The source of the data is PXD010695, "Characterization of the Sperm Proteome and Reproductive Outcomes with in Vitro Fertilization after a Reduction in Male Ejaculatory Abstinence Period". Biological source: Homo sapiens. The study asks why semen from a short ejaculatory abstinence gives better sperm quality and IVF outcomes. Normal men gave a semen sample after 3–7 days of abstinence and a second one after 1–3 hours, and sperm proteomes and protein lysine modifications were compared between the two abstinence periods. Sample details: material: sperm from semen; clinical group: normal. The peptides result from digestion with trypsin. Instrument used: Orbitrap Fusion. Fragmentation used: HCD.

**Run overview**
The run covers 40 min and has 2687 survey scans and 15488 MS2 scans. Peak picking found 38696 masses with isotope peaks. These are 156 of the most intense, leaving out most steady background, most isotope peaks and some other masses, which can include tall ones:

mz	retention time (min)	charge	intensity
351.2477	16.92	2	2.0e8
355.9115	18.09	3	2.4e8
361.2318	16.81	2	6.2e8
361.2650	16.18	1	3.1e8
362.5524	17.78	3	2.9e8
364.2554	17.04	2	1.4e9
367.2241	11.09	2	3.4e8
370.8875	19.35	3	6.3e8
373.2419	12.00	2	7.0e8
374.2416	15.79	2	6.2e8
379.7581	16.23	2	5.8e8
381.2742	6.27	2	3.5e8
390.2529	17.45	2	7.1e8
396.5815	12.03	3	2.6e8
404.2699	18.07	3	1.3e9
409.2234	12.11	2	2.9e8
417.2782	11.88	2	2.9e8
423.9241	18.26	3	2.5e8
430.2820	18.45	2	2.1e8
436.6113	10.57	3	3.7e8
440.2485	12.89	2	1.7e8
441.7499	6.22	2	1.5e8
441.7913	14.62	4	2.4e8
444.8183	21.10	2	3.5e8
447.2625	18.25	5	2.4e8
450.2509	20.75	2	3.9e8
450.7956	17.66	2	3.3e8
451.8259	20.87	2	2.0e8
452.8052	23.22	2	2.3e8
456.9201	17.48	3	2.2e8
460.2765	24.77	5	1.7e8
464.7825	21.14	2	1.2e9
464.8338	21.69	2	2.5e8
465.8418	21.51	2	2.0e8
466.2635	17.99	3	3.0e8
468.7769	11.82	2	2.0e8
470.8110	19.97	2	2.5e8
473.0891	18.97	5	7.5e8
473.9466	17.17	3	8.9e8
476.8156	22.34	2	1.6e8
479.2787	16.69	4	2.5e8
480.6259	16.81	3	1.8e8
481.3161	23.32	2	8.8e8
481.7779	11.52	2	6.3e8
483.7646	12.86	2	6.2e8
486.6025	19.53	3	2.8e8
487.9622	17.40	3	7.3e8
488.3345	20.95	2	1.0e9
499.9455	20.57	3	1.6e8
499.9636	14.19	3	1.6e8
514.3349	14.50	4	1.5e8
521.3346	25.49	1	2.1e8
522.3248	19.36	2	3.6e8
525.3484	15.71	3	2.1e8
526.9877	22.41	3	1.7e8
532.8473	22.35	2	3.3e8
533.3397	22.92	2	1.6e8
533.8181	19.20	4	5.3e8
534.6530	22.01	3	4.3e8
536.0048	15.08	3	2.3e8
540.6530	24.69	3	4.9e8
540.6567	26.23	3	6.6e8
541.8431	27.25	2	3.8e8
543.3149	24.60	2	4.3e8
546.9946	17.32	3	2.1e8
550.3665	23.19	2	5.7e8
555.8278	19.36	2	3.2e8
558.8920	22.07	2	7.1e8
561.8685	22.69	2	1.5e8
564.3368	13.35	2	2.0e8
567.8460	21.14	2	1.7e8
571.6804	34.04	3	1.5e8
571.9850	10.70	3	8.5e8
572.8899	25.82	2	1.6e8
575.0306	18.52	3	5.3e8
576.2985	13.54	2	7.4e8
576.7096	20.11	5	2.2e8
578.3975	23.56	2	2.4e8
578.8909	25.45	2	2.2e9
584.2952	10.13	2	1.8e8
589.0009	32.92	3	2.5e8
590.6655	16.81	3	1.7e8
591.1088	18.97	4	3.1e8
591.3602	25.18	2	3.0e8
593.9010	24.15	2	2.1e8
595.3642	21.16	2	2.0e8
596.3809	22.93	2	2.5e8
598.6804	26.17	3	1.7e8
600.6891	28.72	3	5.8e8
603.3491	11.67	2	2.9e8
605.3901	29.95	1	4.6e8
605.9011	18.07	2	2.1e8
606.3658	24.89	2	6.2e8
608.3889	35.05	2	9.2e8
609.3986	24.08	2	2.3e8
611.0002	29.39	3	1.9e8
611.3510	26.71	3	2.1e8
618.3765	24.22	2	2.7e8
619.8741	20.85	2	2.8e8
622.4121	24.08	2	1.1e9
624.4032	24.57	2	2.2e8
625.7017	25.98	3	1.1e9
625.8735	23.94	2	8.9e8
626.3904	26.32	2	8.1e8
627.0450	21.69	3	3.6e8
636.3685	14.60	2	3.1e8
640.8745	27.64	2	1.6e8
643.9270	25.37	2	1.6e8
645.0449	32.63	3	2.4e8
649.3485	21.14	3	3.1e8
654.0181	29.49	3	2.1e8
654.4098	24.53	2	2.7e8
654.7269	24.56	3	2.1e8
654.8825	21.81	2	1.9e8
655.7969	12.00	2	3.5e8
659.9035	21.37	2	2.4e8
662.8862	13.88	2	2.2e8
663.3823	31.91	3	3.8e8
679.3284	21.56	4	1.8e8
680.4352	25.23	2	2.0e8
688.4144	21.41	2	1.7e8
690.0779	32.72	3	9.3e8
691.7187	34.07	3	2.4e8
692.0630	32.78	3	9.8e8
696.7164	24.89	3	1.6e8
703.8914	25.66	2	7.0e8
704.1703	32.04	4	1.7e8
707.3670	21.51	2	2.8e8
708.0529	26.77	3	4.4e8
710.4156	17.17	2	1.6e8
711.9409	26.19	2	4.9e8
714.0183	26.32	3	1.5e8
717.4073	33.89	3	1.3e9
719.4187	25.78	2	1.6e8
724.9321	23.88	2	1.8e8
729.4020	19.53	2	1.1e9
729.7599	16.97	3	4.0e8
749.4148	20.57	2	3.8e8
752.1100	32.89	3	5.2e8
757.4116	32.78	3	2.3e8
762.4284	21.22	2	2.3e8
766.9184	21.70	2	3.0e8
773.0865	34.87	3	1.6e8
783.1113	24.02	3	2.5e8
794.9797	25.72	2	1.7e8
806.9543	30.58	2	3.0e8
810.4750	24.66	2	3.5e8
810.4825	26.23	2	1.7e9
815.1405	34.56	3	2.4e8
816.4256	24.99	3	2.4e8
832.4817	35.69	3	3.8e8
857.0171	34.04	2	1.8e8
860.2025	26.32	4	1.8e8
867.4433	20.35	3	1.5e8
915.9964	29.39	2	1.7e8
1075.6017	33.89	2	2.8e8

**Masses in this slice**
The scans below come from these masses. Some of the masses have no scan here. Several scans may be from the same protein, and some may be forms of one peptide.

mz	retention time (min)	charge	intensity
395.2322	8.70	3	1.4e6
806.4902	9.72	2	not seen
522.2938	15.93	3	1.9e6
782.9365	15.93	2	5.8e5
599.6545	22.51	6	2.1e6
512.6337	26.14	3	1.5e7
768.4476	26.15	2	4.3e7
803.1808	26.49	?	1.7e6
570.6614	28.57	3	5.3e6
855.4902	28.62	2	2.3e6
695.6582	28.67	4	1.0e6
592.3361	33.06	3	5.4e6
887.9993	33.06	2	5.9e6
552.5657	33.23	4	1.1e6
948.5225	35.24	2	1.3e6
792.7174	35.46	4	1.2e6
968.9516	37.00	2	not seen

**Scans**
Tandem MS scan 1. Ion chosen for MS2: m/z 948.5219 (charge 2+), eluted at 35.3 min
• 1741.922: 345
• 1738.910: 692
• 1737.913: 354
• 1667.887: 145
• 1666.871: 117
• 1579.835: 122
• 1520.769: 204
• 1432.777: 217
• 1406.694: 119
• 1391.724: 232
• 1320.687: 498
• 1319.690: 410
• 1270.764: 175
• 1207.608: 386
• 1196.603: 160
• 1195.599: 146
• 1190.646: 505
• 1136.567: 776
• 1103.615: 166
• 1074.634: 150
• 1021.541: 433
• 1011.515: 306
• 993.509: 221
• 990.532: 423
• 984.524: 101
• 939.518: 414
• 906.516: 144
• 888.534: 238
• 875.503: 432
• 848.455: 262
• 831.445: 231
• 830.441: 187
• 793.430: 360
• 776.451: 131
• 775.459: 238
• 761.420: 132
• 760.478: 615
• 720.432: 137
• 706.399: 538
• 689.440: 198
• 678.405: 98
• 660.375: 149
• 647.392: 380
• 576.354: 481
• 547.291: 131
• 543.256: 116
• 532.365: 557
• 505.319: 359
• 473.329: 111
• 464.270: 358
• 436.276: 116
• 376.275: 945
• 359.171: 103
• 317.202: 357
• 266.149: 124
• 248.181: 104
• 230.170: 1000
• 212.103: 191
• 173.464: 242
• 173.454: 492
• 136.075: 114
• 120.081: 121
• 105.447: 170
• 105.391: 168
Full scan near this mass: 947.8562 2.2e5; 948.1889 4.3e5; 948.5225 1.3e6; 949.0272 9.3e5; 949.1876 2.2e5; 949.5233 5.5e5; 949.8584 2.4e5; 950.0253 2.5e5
Matched peaks: imm F at 120.081; intact tag at 230.170; b_1 at 317.202; y_1 at 376.275; a_2 at 436.276; b_2 at 464.270; y_2 at 505.319; y_3 at 576.354; a_4 at 678.405; y_4 at 689.440; b_4 at 706.399; y_5 at 760.478; b_5 at 793.430; y_6 at 875.503; b_6 at 906.516; p-H2O²⁺ at 939.518; y_7 at 990.532; b_7 at 1021.541; y_8 at 1103.615; b_8 at 1136.567; y_9 at 1190.646; b_9 at 1207.608; y_10 at 1319.690; b_10 at 1320.687; b_11 at 1391.724; y_11 at 1432.777; b_12 at 1520.769; y_12 at 1579.835
Leading candidate: (tmt)-SFLESIDDALAEK(tmt), probability 0.99
From: TGF-beta-activated kinase 1 and MAP3K7-binding protein 1 (TAB1, Q15750)

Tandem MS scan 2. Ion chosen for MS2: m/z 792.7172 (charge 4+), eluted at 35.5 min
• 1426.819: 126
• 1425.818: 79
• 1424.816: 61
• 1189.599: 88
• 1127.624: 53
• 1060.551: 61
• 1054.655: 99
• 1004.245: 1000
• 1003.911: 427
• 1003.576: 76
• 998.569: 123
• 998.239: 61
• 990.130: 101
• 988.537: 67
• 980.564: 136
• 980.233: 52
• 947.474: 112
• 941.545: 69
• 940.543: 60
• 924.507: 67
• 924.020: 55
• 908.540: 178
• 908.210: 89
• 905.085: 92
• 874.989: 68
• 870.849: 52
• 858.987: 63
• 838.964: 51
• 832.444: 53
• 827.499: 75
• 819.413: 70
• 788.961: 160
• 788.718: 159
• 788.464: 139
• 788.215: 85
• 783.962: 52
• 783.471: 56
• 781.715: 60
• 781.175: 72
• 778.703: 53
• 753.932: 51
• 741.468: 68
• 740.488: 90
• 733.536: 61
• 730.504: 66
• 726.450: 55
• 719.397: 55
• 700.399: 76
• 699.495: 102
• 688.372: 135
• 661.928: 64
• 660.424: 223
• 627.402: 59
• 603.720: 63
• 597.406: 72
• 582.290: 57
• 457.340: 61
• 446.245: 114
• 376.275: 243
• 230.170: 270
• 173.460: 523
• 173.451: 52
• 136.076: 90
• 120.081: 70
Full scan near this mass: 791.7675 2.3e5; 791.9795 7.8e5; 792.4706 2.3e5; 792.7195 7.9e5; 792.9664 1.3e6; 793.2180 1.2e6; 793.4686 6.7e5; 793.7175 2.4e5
Matched peaks: imm Y at 136.076; intact tag at 230.170; y_1 at 376.275; b_2 at 446.245; y_6²⁺ at 597.406; y_9³⁺ at 603.720; y_11³⁺ at 660.424; y_7²⁺ at 661.928; b_4 at 688.372; y_8²⁺ at 726.450; y_2 at 733.536; p-H2O⁴⁺ at 788.215; p-NH3⁴⁺ at 788.464; p-NH3⁴⁺ isotope at 788.718; b_5 at 819.413; y_15³⁺ at 827.499; b_11²⁺ at 858.987; y_9²⁺ at 905.085; y_17³⁺ at 908.210; y_17³⁺ isotope at 908.540; b_6 at 947.474; y_11²⁺ at 990.130; y_12²⁺ at 1054.655; b_7 at 1060.551; b_8 at 1189.599
Leading candidate: (tmt)-TDLEMQIEGLK(tmt)EELAYLK(tmt)K(tmt), probability 0.99
From: Keratin, type I cytoskeletal 19 (KRT19, P08727) (or a close relative)

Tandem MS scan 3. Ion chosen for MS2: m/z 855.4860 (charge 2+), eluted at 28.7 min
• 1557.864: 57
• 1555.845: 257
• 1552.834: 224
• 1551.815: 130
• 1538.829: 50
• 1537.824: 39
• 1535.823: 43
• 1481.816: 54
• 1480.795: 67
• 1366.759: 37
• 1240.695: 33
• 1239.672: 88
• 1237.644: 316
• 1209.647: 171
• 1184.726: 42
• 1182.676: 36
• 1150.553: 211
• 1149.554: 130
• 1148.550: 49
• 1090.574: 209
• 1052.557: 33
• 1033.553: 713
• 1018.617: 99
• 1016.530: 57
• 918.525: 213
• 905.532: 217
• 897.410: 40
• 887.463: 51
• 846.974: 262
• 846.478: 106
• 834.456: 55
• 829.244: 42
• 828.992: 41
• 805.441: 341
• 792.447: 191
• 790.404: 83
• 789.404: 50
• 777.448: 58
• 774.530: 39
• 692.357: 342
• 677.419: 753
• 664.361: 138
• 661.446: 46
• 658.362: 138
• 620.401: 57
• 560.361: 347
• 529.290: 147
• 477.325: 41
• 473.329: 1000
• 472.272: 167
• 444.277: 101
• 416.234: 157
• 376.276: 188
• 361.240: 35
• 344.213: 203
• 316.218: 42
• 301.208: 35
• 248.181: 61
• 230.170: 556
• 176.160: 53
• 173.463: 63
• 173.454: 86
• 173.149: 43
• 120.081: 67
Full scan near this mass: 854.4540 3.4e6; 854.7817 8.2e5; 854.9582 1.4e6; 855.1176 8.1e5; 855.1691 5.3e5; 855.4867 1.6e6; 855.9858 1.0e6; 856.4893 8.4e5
Matched peaks: imm F at 120.081; intact tag at 230.170; a_1 at 316.218; b_1 at 344.213; y_1 at 376.276; a_2 at 444.277; b_2 at 472.272; y_2 at 473.329; b_3 at 529.290; y_3 at 620.401; a_4 at 664.361; y_4 at 677.419; b_4 at 692.357; a_5 at 777.448; y_5 at 792.447; b_5 at 805.441; p-H2O²⁺ at 846.478; p-NH3²⁺ at 846.974; y_6 at 905.532; b_6 at 918.525; b_7-NH3 at 1016.530; y_7 at 1018.617; b_7 at 1033.553; b_8 at 1090.574; a_9 at 1209.647; b_9 at 1237.644; y_10 at 1366.759
Leading candidate: (tmt)-NQGYILDGFPK(tmt), probability 0.99
From: Adenylate kinase 7 (AK7, Q96M32)
Probable second peptide in the scan: (tmt)-ADIEMPFDPSK(tmt) (2+, m/z 854.46): b_2 at 416.234; y_3 at 560.361; b_4 at 658.362; b_5 at 789.404; b_8 at 1148.550

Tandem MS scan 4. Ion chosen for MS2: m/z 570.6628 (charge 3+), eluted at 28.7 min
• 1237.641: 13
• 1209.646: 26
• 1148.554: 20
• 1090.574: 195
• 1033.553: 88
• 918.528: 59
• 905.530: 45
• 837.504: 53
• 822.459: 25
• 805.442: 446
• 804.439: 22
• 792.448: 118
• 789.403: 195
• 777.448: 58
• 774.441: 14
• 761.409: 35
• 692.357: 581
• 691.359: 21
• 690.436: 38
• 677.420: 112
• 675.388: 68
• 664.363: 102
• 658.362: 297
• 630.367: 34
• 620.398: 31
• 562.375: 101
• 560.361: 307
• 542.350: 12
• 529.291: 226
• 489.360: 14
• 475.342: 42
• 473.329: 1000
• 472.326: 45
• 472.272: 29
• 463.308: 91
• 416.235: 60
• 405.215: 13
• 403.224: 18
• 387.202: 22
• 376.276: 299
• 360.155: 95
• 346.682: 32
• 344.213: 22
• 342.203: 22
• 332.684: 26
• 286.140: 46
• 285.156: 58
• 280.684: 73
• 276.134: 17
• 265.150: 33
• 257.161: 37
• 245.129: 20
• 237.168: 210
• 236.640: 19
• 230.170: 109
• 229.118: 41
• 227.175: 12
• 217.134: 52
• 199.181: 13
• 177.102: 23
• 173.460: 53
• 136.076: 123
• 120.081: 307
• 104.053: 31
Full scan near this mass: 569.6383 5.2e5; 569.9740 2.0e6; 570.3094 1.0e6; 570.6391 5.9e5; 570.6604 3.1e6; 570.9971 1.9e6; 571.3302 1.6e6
The same neutral mass as scan 3, in a different charge state and at about the same time. Shared peaks include scan 3's b_8, b_9, y_1, y_2, y_3, y_4, y_5 and y_6.
Matched peaks: imm F at 120.081; imm Y at 136.076; int(IL-CO) at 199.181; int(FP-CO) at 217.134; int(IL) at 227.175; int(LD) at 229.118; intact tag at 230.170; y_2²⁺ at 237.168; int(FP) at 245.129; int(LDG) at 286.140; int(ILD) at 342.203; b_1 at 344.213; y_1 at 376.276; b_2 at 472.272; y_2 at 473.329; b_3 at 529.291; y_3 at 620.398; a_4 at 664.363; y_4 at 677.420; b_4 at 692.357; y_5-H2O at 774.441; a_5 at 777.448; y_5 at 792.448; b_5 at 805.442; y_6 at 905.530; b_6 at 918.528; b_7 at 1033.553; b_8 at 1090.574; a_9 at 1209.646; b_9 at 1237.641
Leading candidate: (tmt)-NQGYILDGFPK(tmt), probability 0.90
From: Adenylate kinase 7 (AK7, Q96M32)
Probable second peptide in the scan: (tmt)-ADIEMPFDPSK(tmt) (3+, m/z 569.97): b_2 at 416.235; y_2 at 463.308; y_3 at 560.361; b_4 at 658.362; y_4 at 675.388; b_5 at 789.403; y_5 at 822.459; b_8 at 1148.554

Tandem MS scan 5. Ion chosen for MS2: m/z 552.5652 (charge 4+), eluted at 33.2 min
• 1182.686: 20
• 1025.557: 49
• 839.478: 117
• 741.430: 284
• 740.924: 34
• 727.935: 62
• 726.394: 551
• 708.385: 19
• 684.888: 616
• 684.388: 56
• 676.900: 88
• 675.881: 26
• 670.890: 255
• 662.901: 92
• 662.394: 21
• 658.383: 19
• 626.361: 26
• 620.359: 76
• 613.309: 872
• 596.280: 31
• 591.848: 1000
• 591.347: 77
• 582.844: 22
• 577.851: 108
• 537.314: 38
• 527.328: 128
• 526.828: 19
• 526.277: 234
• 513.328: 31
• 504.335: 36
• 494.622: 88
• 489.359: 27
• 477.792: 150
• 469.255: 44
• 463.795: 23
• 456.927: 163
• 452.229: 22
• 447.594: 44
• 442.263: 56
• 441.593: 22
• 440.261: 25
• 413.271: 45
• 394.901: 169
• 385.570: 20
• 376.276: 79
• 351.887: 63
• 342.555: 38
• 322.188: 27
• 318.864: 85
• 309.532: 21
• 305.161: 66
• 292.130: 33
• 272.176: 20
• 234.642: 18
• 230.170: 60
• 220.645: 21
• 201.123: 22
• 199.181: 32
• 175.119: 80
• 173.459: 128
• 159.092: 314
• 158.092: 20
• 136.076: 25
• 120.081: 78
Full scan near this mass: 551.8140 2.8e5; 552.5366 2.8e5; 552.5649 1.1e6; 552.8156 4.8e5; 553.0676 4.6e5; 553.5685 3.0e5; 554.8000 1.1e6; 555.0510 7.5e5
Matched peaks: imm F at 120.081; y_1-NH3 at 158.092; imm W at 159.092; y_1 at 175.119; int(IS) at 201.123; intact tag at 230.170; b_2²⁺ at 234.642; int(SGF) at 292.130; y_2-NH3 at 305.161; b_4³⁺ at 318.864; y_2 at 322.188; b_5³⁺ at 351.887; b_6³⁺ at 394.901; b_3²⁺ at 413.271; y_3-NH3 at 452.229; b_7³⁺ at 456.927; y_3 at 469.255; b_4²⁺ at 477.792; b_8³⁺ at 494.622; y_4 at 526.277; b_5²⁺ at 527.328; b_6-H2O²⁺ at 582.844; b_6²⁺ at 591.848; y_5-NH3 at 596.280; y_5 at 613.309; b_7-H2O²⁺ at 675.881; b_7²⁺ at 684.888; y_6-H2O at 708.385; y_6 at 726.394; b_8²⁺ at 741.430; y_7 at 839.478; y_8 at 1025.557; b_6 at 1182.686
Leading candidate: (tmt)-THK(tmt)EVEWLISGFFR, probability 0.99
From: RIIa domain-containing protein 1 (RIIAD1, A6NNX1)

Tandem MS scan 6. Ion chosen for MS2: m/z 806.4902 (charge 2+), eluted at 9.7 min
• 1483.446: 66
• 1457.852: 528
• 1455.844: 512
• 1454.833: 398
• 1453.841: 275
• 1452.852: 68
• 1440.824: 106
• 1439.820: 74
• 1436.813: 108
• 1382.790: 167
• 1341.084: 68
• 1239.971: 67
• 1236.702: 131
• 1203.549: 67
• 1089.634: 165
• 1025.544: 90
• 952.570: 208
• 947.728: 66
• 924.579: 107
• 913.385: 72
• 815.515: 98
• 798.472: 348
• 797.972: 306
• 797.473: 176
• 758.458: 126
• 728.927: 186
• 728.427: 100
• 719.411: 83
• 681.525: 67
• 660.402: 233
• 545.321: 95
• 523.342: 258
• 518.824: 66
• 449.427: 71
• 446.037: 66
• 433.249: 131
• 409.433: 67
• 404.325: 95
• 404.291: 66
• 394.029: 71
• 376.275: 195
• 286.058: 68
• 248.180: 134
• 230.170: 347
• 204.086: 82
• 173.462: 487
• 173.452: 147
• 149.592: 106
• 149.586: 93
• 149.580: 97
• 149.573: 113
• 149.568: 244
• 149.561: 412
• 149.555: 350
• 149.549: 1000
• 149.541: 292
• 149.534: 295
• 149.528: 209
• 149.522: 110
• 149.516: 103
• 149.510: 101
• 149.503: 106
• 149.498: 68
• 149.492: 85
Matched peaks: intact tag at 230.170; y_1 at 376.275; y_2 at 523.342; b_5²⁺ at 545.321; y_3 at 660.402; y_4 at 797.473; p-NH3²⁺ at 797.972; p-NH3²⁺ isotope at 798.472; b_3 at 815.515; a_4 at 924.579; b_4 at 952.570; y_6 at 1025.544; b_5 at 1089.634; b_6 at 1236.702
Leading candidate: (tmt)-K(tmt)NNHHFK(tmt), probability 0.99
From: Gamma-glutamyl hydrolase (GGH, Q92820)

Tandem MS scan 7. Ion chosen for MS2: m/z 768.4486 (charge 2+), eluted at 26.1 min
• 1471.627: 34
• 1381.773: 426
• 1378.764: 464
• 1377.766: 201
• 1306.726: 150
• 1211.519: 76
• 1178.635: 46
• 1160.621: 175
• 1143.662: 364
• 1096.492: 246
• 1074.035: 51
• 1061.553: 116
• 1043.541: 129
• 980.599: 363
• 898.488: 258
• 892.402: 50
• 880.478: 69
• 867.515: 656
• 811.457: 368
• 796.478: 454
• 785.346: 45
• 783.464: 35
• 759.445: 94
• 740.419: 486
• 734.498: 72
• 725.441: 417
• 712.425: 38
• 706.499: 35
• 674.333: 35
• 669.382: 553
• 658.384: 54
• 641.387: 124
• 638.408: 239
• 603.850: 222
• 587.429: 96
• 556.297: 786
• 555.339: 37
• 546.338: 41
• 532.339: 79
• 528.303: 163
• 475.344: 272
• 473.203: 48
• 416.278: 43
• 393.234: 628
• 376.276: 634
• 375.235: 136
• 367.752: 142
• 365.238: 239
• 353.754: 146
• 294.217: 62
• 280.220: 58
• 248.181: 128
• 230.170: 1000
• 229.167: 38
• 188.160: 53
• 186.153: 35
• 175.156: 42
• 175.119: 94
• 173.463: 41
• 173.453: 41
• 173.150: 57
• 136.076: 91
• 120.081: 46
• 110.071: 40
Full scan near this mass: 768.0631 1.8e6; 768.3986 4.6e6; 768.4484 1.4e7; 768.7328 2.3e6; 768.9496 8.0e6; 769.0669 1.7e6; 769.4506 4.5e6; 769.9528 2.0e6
Matched peaks: imm Y at 136.076; intact tag at 230.170; a_1 at 365.238; y_1 at 376.276; b_1 at 393.234; y_2 at 475.344; a_2 at 528.303; b_2 at 556.297; y_3 at 638.408; a_3 at 641.387; b_3 at 669.382; a_4 at 712.425; y_4 at 725.441; b_4 at 740.419; p-H2O²⁺ at 759.445; a_5 at 783.464; y_5 at 796.478; b_5 at 811.457; y_6 at 867.515; b_6-H2O at 880.478; b_6 at 898.488; y_7 at 980.599; b_7-H2O at 1043.541; b_7 at 1061.553; y_8 at 1143.662; b_8 at 1160.621
Leading candidate: (tmt)-YYIAASYVK(tmt), probability 0.99
From: Gamma-glutamyl hydrolase (GGH, Q92820)

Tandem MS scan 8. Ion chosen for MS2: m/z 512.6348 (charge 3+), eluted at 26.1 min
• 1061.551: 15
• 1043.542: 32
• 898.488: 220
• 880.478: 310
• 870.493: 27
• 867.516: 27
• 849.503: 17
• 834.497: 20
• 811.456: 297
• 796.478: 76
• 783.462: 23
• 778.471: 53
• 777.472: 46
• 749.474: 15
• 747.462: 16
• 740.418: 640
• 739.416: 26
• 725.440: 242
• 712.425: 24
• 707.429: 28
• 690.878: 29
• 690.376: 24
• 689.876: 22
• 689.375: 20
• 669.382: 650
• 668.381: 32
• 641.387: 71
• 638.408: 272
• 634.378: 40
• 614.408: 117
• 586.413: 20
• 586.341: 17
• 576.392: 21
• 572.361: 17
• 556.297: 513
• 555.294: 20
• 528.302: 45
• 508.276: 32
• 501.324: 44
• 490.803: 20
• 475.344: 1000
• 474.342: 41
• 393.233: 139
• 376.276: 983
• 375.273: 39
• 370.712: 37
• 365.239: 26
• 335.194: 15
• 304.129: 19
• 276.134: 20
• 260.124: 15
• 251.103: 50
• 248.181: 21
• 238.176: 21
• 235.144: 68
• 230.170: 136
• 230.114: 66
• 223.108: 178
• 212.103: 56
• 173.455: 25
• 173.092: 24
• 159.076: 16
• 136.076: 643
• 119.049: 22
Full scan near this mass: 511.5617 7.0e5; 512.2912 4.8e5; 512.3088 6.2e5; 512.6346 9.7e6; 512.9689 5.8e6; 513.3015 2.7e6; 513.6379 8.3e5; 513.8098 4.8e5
The same neutral mass as scan 7, at another charge and at about the same time. The peaks in common include scan 7's b_6, b_7, y_1, y_2, y_3, y_4, y_5 and y_6.
Matched peaks: imm Y at 136.076; int(AS) at 159.076; int(AAS-H2O) at 212.103; int(SY-CO) at 223.108; int(AAS) at 230.114; intact tag at 230.170; y_2²⁺ at 238.176; int(SY) at 251.103; a_1 at 365.239; y_1 at 376.276; b_1 at 393.233; y_2 at 475.344; y_7²⁺ at 490.803; a_2 at 528.302; b_2 at 556.297; y_3 at 638.408; a_3 at 641.387; b_3 at 669.382; y_4-H2O at 707.429; a_4 at 712.425; y_4 at 725.440; b_4 at 740.418; y_5-H2O at 778.471; a_5 at 783.462; y_5 at 796.478; b_5 at 811.456; y_6-H2O at 849.503; y_6 at 867.516; a_6 at 870.493; b_6-H2O at 880.478; b_6 at 898.488; b_7-H2O at 1043.542; b_7 at 1061.551
Leading candidate: (tmt)-YYIAASYVK(tmt), probability 0.99
From: Gamma-glutamyl hydrolase (GGH, Q92820)

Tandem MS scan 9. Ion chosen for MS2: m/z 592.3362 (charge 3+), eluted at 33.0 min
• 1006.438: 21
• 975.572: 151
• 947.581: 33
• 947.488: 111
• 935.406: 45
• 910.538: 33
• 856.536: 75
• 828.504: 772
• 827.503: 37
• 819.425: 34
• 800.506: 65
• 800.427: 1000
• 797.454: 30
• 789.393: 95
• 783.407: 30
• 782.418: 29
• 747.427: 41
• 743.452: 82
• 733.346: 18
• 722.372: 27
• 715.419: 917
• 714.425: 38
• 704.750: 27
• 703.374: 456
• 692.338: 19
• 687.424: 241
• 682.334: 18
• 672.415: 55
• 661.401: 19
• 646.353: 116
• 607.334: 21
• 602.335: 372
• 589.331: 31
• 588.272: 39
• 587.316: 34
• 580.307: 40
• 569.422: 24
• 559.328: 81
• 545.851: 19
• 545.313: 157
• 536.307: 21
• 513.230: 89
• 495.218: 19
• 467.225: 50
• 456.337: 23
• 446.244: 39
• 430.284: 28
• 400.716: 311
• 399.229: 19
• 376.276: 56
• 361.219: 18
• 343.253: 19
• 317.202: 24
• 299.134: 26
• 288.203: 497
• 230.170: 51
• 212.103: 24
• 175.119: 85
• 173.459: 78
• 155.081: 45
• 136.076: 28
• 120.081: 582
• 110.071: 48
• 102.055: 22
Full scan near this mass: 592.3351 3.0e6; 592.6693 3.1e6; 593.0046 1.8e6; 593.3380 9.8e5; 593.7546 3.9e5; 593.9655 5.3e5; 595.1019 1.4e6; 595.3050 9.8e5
Matched peaks: imm F at 120.081; int(PG) at 155.081; y_1 at 175.119; int(PGG) at 212.103; intact tag at 230.170; y_2 at 288.203; int(PGGS) at 299.134; b_1 at 317.202; y_8²⁺ at 400.716; b_2 at 430.284; int(PGGSVD) at 513.230; b_3 at 545.313; y_5 at 589.331; b_4 at 602.335; y_12-NH3²⁺ at 607.334; y_6 at 646.353; a_5 at 687.424; y_7 at 703.374; b_5 at 715.419; y_8-H2O at 782.418; y_8-NH3 at 783.407; y_8 at 800.427; a_6 at 800.506; b_6 at 828.504; y_9 at 947.488; a_7 at 947.581; b_7 at 975.572
Leading candidate: (tmt)-SIN(deam)GILFPGGSVDLR, probability 0.99
From: Gamma-glutamyl hydrolase (GGH, Q92820)

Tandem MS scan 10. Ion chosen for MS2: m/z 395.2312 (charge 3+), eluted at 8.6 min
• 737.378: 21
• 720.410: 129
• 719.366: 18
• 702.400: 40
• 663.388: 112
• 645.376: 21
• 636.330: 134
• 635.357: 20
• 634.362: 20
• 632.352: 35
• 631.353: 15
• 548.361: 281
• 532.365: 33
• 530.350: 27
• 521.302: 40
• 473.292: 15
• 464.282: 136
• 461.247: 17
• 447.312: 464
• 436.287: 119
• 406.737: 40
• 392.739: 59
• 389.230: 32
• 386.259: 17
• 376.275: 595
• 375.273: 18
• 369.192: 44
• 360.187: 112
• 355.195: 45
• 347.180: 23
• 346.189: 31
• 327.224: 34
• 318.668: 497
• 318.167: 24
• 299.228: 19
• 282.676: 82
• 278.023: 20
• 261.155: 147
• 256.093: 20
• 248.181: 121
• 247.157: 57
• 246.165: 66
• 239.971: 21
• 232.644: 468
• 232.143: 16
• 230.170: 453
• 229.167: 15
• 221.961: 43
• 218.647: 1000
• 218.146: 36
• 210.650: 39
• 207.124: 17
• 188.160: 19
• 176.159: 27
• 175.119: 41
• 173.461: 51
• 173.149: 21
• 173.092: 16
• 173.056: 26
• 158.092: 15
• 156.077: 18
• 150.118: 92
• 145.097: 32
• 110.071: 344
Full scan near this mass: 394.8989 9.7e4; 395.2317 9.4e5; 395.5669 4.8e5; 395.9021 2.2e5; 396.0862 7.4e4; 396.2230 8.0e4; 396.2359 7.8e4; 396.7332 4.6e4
Matched peaks: imm H at 110.071; int(TA-CO) at 145.097; int(GD) at 173.056; int(TA) at 173.092; intact tag at 230.170; b_2²⁺ at 232.644; b_3²⁺ at 261.155; a_1 at 299.228; b_4²⁺ at 318.668; b_1 at 327.224; b_5-H2O²⁺ at 360.187; b_5²⁺ at 369.192; y_1 at 376.275; p-H2O³⁺ at 389.230; a_2 at 436.287; y_2 at 447.312; b_2 at 464.282; b_3 at 521.302; y_3-H2O at 530.350; y_3 at 548.361; b_4 at 636.330; y_4-H2O at 645.376; y_4 at 663.388; y_5-H2O at 702.400; b_5-H2O at 719.366; y_5 at 720.410; b_5 at 737.378
Leading candidate: (tmt)-PHGDTAK(tmt), probability 0.99
From: Gamma-glutamyl hydrolase (GGH, Q92820)

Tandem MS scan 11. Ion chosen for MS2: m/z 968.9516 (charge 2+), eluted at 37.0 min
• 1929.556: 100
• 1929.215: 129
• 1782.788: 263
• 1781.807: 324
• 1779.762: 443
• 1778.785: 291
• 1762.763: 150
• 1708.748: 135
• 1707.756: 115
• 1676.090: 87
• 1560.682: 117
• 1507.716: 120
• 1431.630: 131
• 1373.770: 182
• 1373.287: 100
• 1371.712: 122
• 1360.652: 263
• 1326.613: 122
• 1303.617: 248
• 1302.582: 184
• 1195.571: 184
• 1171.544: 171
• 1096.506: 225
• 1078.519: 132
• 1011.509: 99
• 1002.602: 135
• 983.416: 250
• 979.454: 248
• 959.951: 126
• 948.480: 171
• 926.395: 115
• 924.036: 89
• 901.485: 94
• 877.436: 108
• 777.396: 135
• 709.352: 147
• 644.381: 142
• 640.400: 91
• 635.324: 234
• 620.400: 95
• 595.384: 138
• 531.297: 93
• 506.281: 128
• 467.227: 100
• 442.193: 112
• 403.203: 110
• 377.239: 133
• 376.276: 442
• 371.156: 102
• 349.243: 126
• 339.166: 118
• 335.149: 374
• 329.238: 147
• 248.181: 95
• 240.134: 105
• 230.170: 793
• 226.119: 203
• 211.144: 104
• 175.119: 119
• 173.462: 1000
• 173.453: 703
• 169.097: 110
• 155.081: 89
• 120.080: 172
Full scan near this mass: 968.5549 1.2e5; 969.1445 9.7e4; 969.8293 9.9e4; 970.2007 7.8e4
Matched peaks: imm F at 120.080; y_1 at 175.119; intact tag at 230.170; a_1 at 349.243; b_1 at 377.239; b_2 at 506.281; b_3 at 635.324; b_5 at 926.395; p-H2O²⁺ at 959.951; b_6 at 983.416; y_9 at 1011.509; b_7 at 1096.506; y_10 at 1171.544; b_8 at 1195.571; y_11 at 1302.582; b_9 at 1326.613; y_12 at 1431.630
Leading candidate: (tmt)-FEEMC(cam)GLVMGMFTR, probability 0.99
From: Protein O-GlcNAcase (OGA, O60502)

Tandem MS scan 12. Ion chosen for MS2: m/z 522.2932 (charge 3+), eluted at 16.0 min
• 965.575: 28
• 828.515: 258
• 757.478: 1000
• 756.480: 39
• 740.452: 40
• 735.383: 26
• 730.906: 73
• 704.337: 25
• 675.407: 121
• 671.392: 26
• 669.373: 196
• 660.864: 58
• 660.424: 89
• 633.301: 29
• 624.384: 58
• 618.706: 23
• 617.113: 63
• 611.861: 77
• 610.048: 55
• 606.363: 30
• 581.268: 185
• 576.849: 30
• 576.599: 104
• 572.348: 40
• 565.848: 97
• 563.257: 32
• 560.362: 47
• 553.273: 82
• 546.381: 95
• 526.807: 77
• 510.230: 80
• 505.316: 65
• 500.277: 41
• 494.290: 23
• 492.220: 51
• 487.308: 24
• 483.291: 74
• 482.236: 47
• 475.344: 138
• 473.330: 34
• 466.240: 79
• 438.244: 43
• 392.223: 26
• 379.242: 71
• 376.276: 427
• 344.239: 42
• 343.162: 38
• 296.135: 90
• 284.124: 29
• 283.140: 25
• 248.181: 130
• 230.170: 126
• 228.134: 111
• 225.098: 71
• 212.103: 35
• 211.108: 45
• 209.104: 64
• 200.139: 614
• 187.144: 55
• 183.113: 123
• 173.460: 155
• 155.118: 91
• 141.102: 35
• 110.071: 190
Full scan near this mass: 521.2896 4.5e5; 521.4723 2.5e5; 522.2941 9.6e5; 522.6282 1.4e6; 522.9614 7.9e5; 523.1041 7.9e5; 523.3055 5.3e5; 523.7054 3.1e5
Matched peaks: imm H at 110.071; a_2 at 200.139; int(HA) at 209.104; b_2-NH3 at 211.108; int(PN) at 212.103; int(SH) at 225.098; b_2 at 228.134; intact tag at 230.170; int(APN) at 283.140; int(SHA) at 296.135; b_3 at 343.162; y_1 at 376.276; y_5²⁺ at 379.242; y_2 at 475.344; y_7²⁺ at 483.291; y_8²⁺ at 526.807; y_3 at 546.381; y_10²⁺ at 611.861; y_4 at 660.424; y_11-NH3²⁺ at 660.864; y_11²⁺ at 669.373; y_5-NH3 at 740.452; y_5 at 757.478; y_6 at 828.515; y_7 at 965.575
Leading candidate: NLDGISHAPNAVK(tmt), probability 0.99
From: Gamma-glutamyl hydrolase (GGH, Q92820)

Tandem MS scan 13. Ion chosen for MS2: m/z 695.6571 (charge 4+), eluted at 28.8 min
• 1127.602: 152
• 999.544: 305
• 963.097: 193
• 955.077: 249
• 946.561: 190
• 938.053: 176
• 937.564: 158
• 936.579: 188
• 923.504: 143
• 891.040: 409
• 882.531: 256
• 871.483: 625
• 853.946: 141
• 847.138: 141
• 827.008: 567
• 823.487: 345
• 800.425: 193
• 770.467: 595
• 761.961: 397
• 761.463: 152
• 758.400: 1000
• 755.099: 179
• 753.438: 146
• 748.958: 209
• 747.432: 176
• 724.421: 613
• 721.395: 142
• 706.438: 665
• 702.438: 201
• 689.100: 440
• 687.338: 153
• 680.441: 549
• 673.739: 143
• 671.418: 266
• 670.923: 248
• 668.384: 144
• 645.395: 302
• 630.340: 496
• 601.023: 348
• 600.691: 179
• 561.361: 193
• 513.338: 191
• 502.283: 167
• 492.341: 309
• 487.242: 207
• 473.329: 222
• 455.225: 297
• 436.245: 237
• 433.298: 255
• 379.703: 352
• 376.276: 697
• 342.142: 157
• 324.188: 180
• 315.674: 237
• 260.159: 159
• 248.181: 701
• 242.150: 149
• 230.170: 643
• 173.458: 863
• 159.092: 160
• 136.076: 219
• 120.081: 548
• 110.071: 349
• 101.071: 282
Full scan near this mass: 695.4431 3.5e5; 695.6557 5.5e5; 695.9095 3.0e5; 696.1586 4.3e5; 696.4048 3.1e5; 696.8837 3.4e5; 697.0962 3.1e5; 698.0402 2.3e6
Matched peaks: imm Q at 101.071; imm H at 110.071; intact tag at 230.170; int(QL) at 242.150; y_1 at 376.276; y_4²⁺ at 492.341; b_3 at 502.283; y_2 at 513.338; b_4 at 630.340; y_7²⁺ at 670.923; y_7²⁺ isotope at 671.418; y_8²⁺ at 706.438; b_5 at 758.400; y_9-H2O²⁺ at 761.463; y_9-NH3²⁺ at 761.961; y_9²⁺ at 770.467; y_10²⁺ at 827.008; b_6 at 871.483; y_11-NH3²⁺ at 882.531; y_11²⁺ at 891.040; y_12-NH3²⁺ at 946.561; y_12²⁺ at 955.077; b_7 at 999.544; b_8 at 1127.602
Leading candidate: (tmt)-SQGQQLQQLQAELDK(tmt)LHK(tmt), probability 0.99
From: Sperm-associated antigen 4 protein (SPAG4, Q9NPE6)

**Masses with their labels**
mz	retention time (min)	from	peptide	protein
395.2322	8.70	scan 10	(tmt)-PHGDTAK(tmt)	GGH
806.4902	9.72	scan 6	(tmt)-K(tmt)NNHHFK(tmt)	GGH
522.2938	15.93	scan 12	NLDGISHAPNAVK(tmt)	GGH
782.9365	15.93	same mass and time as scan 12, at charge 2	NLDGISHAPNAVK(tmt)	GGH
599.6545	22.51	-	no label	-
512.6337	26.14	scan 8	(tmt)-YYIAASYVK(tmt)	GGH
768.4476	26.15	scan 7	(tmt)-YYIAASYVK(tmt)	GGH
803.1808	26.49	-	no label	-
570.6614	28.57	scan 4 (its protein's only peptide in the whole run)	(tmt)-NQGYILDGFPK(tmt)	AK7 (rests on one peptide)
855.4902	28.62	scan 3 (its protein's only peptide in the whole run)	(tmt)-NQGYILDGFPK(tmt)	AK7 (rests on one peptide)
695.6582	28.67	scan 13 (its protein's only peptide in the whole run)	(tmt)-SQGQQLQQLQAELDK(tmt)LHK(tmt)	SPAG4 (rests on one peptide)
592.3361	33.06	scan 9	(tmt)-SIN(deam)GILFPGGSVDLR	GGH
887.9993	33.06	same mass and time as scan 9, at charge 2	(tmt)-SIN(deam)GILFPGGSVDLR	GGH
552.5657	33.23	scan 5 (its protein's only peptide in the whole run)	(tmt)-THK(tmt)EVEWLISGFFR	RIIAD1 (rests on one peptide)
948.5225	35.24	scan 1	(tmt)-SFLESIDDALAEK(tmt)	TAB1
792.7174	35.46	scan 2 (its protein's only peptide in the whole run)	(tmt)-TDLEMQIEGLK(tmt)EELAYLK(tmt)K(tmt)	KRT19 (or a close relative) (rests on one peptide)
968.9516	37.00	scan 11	(tmt)-FEEMC(cam)GLVMGMFTR	OGA

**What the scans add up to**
- Scans 6, 7, 8, 9, 10 and 12: 5 peptides of Gamma-glutamyl hydrolase (GGH, Q92820). These scans cover residues 26-32, 54-62, 89-103, 254-266 and 281-287 of its 318 residues.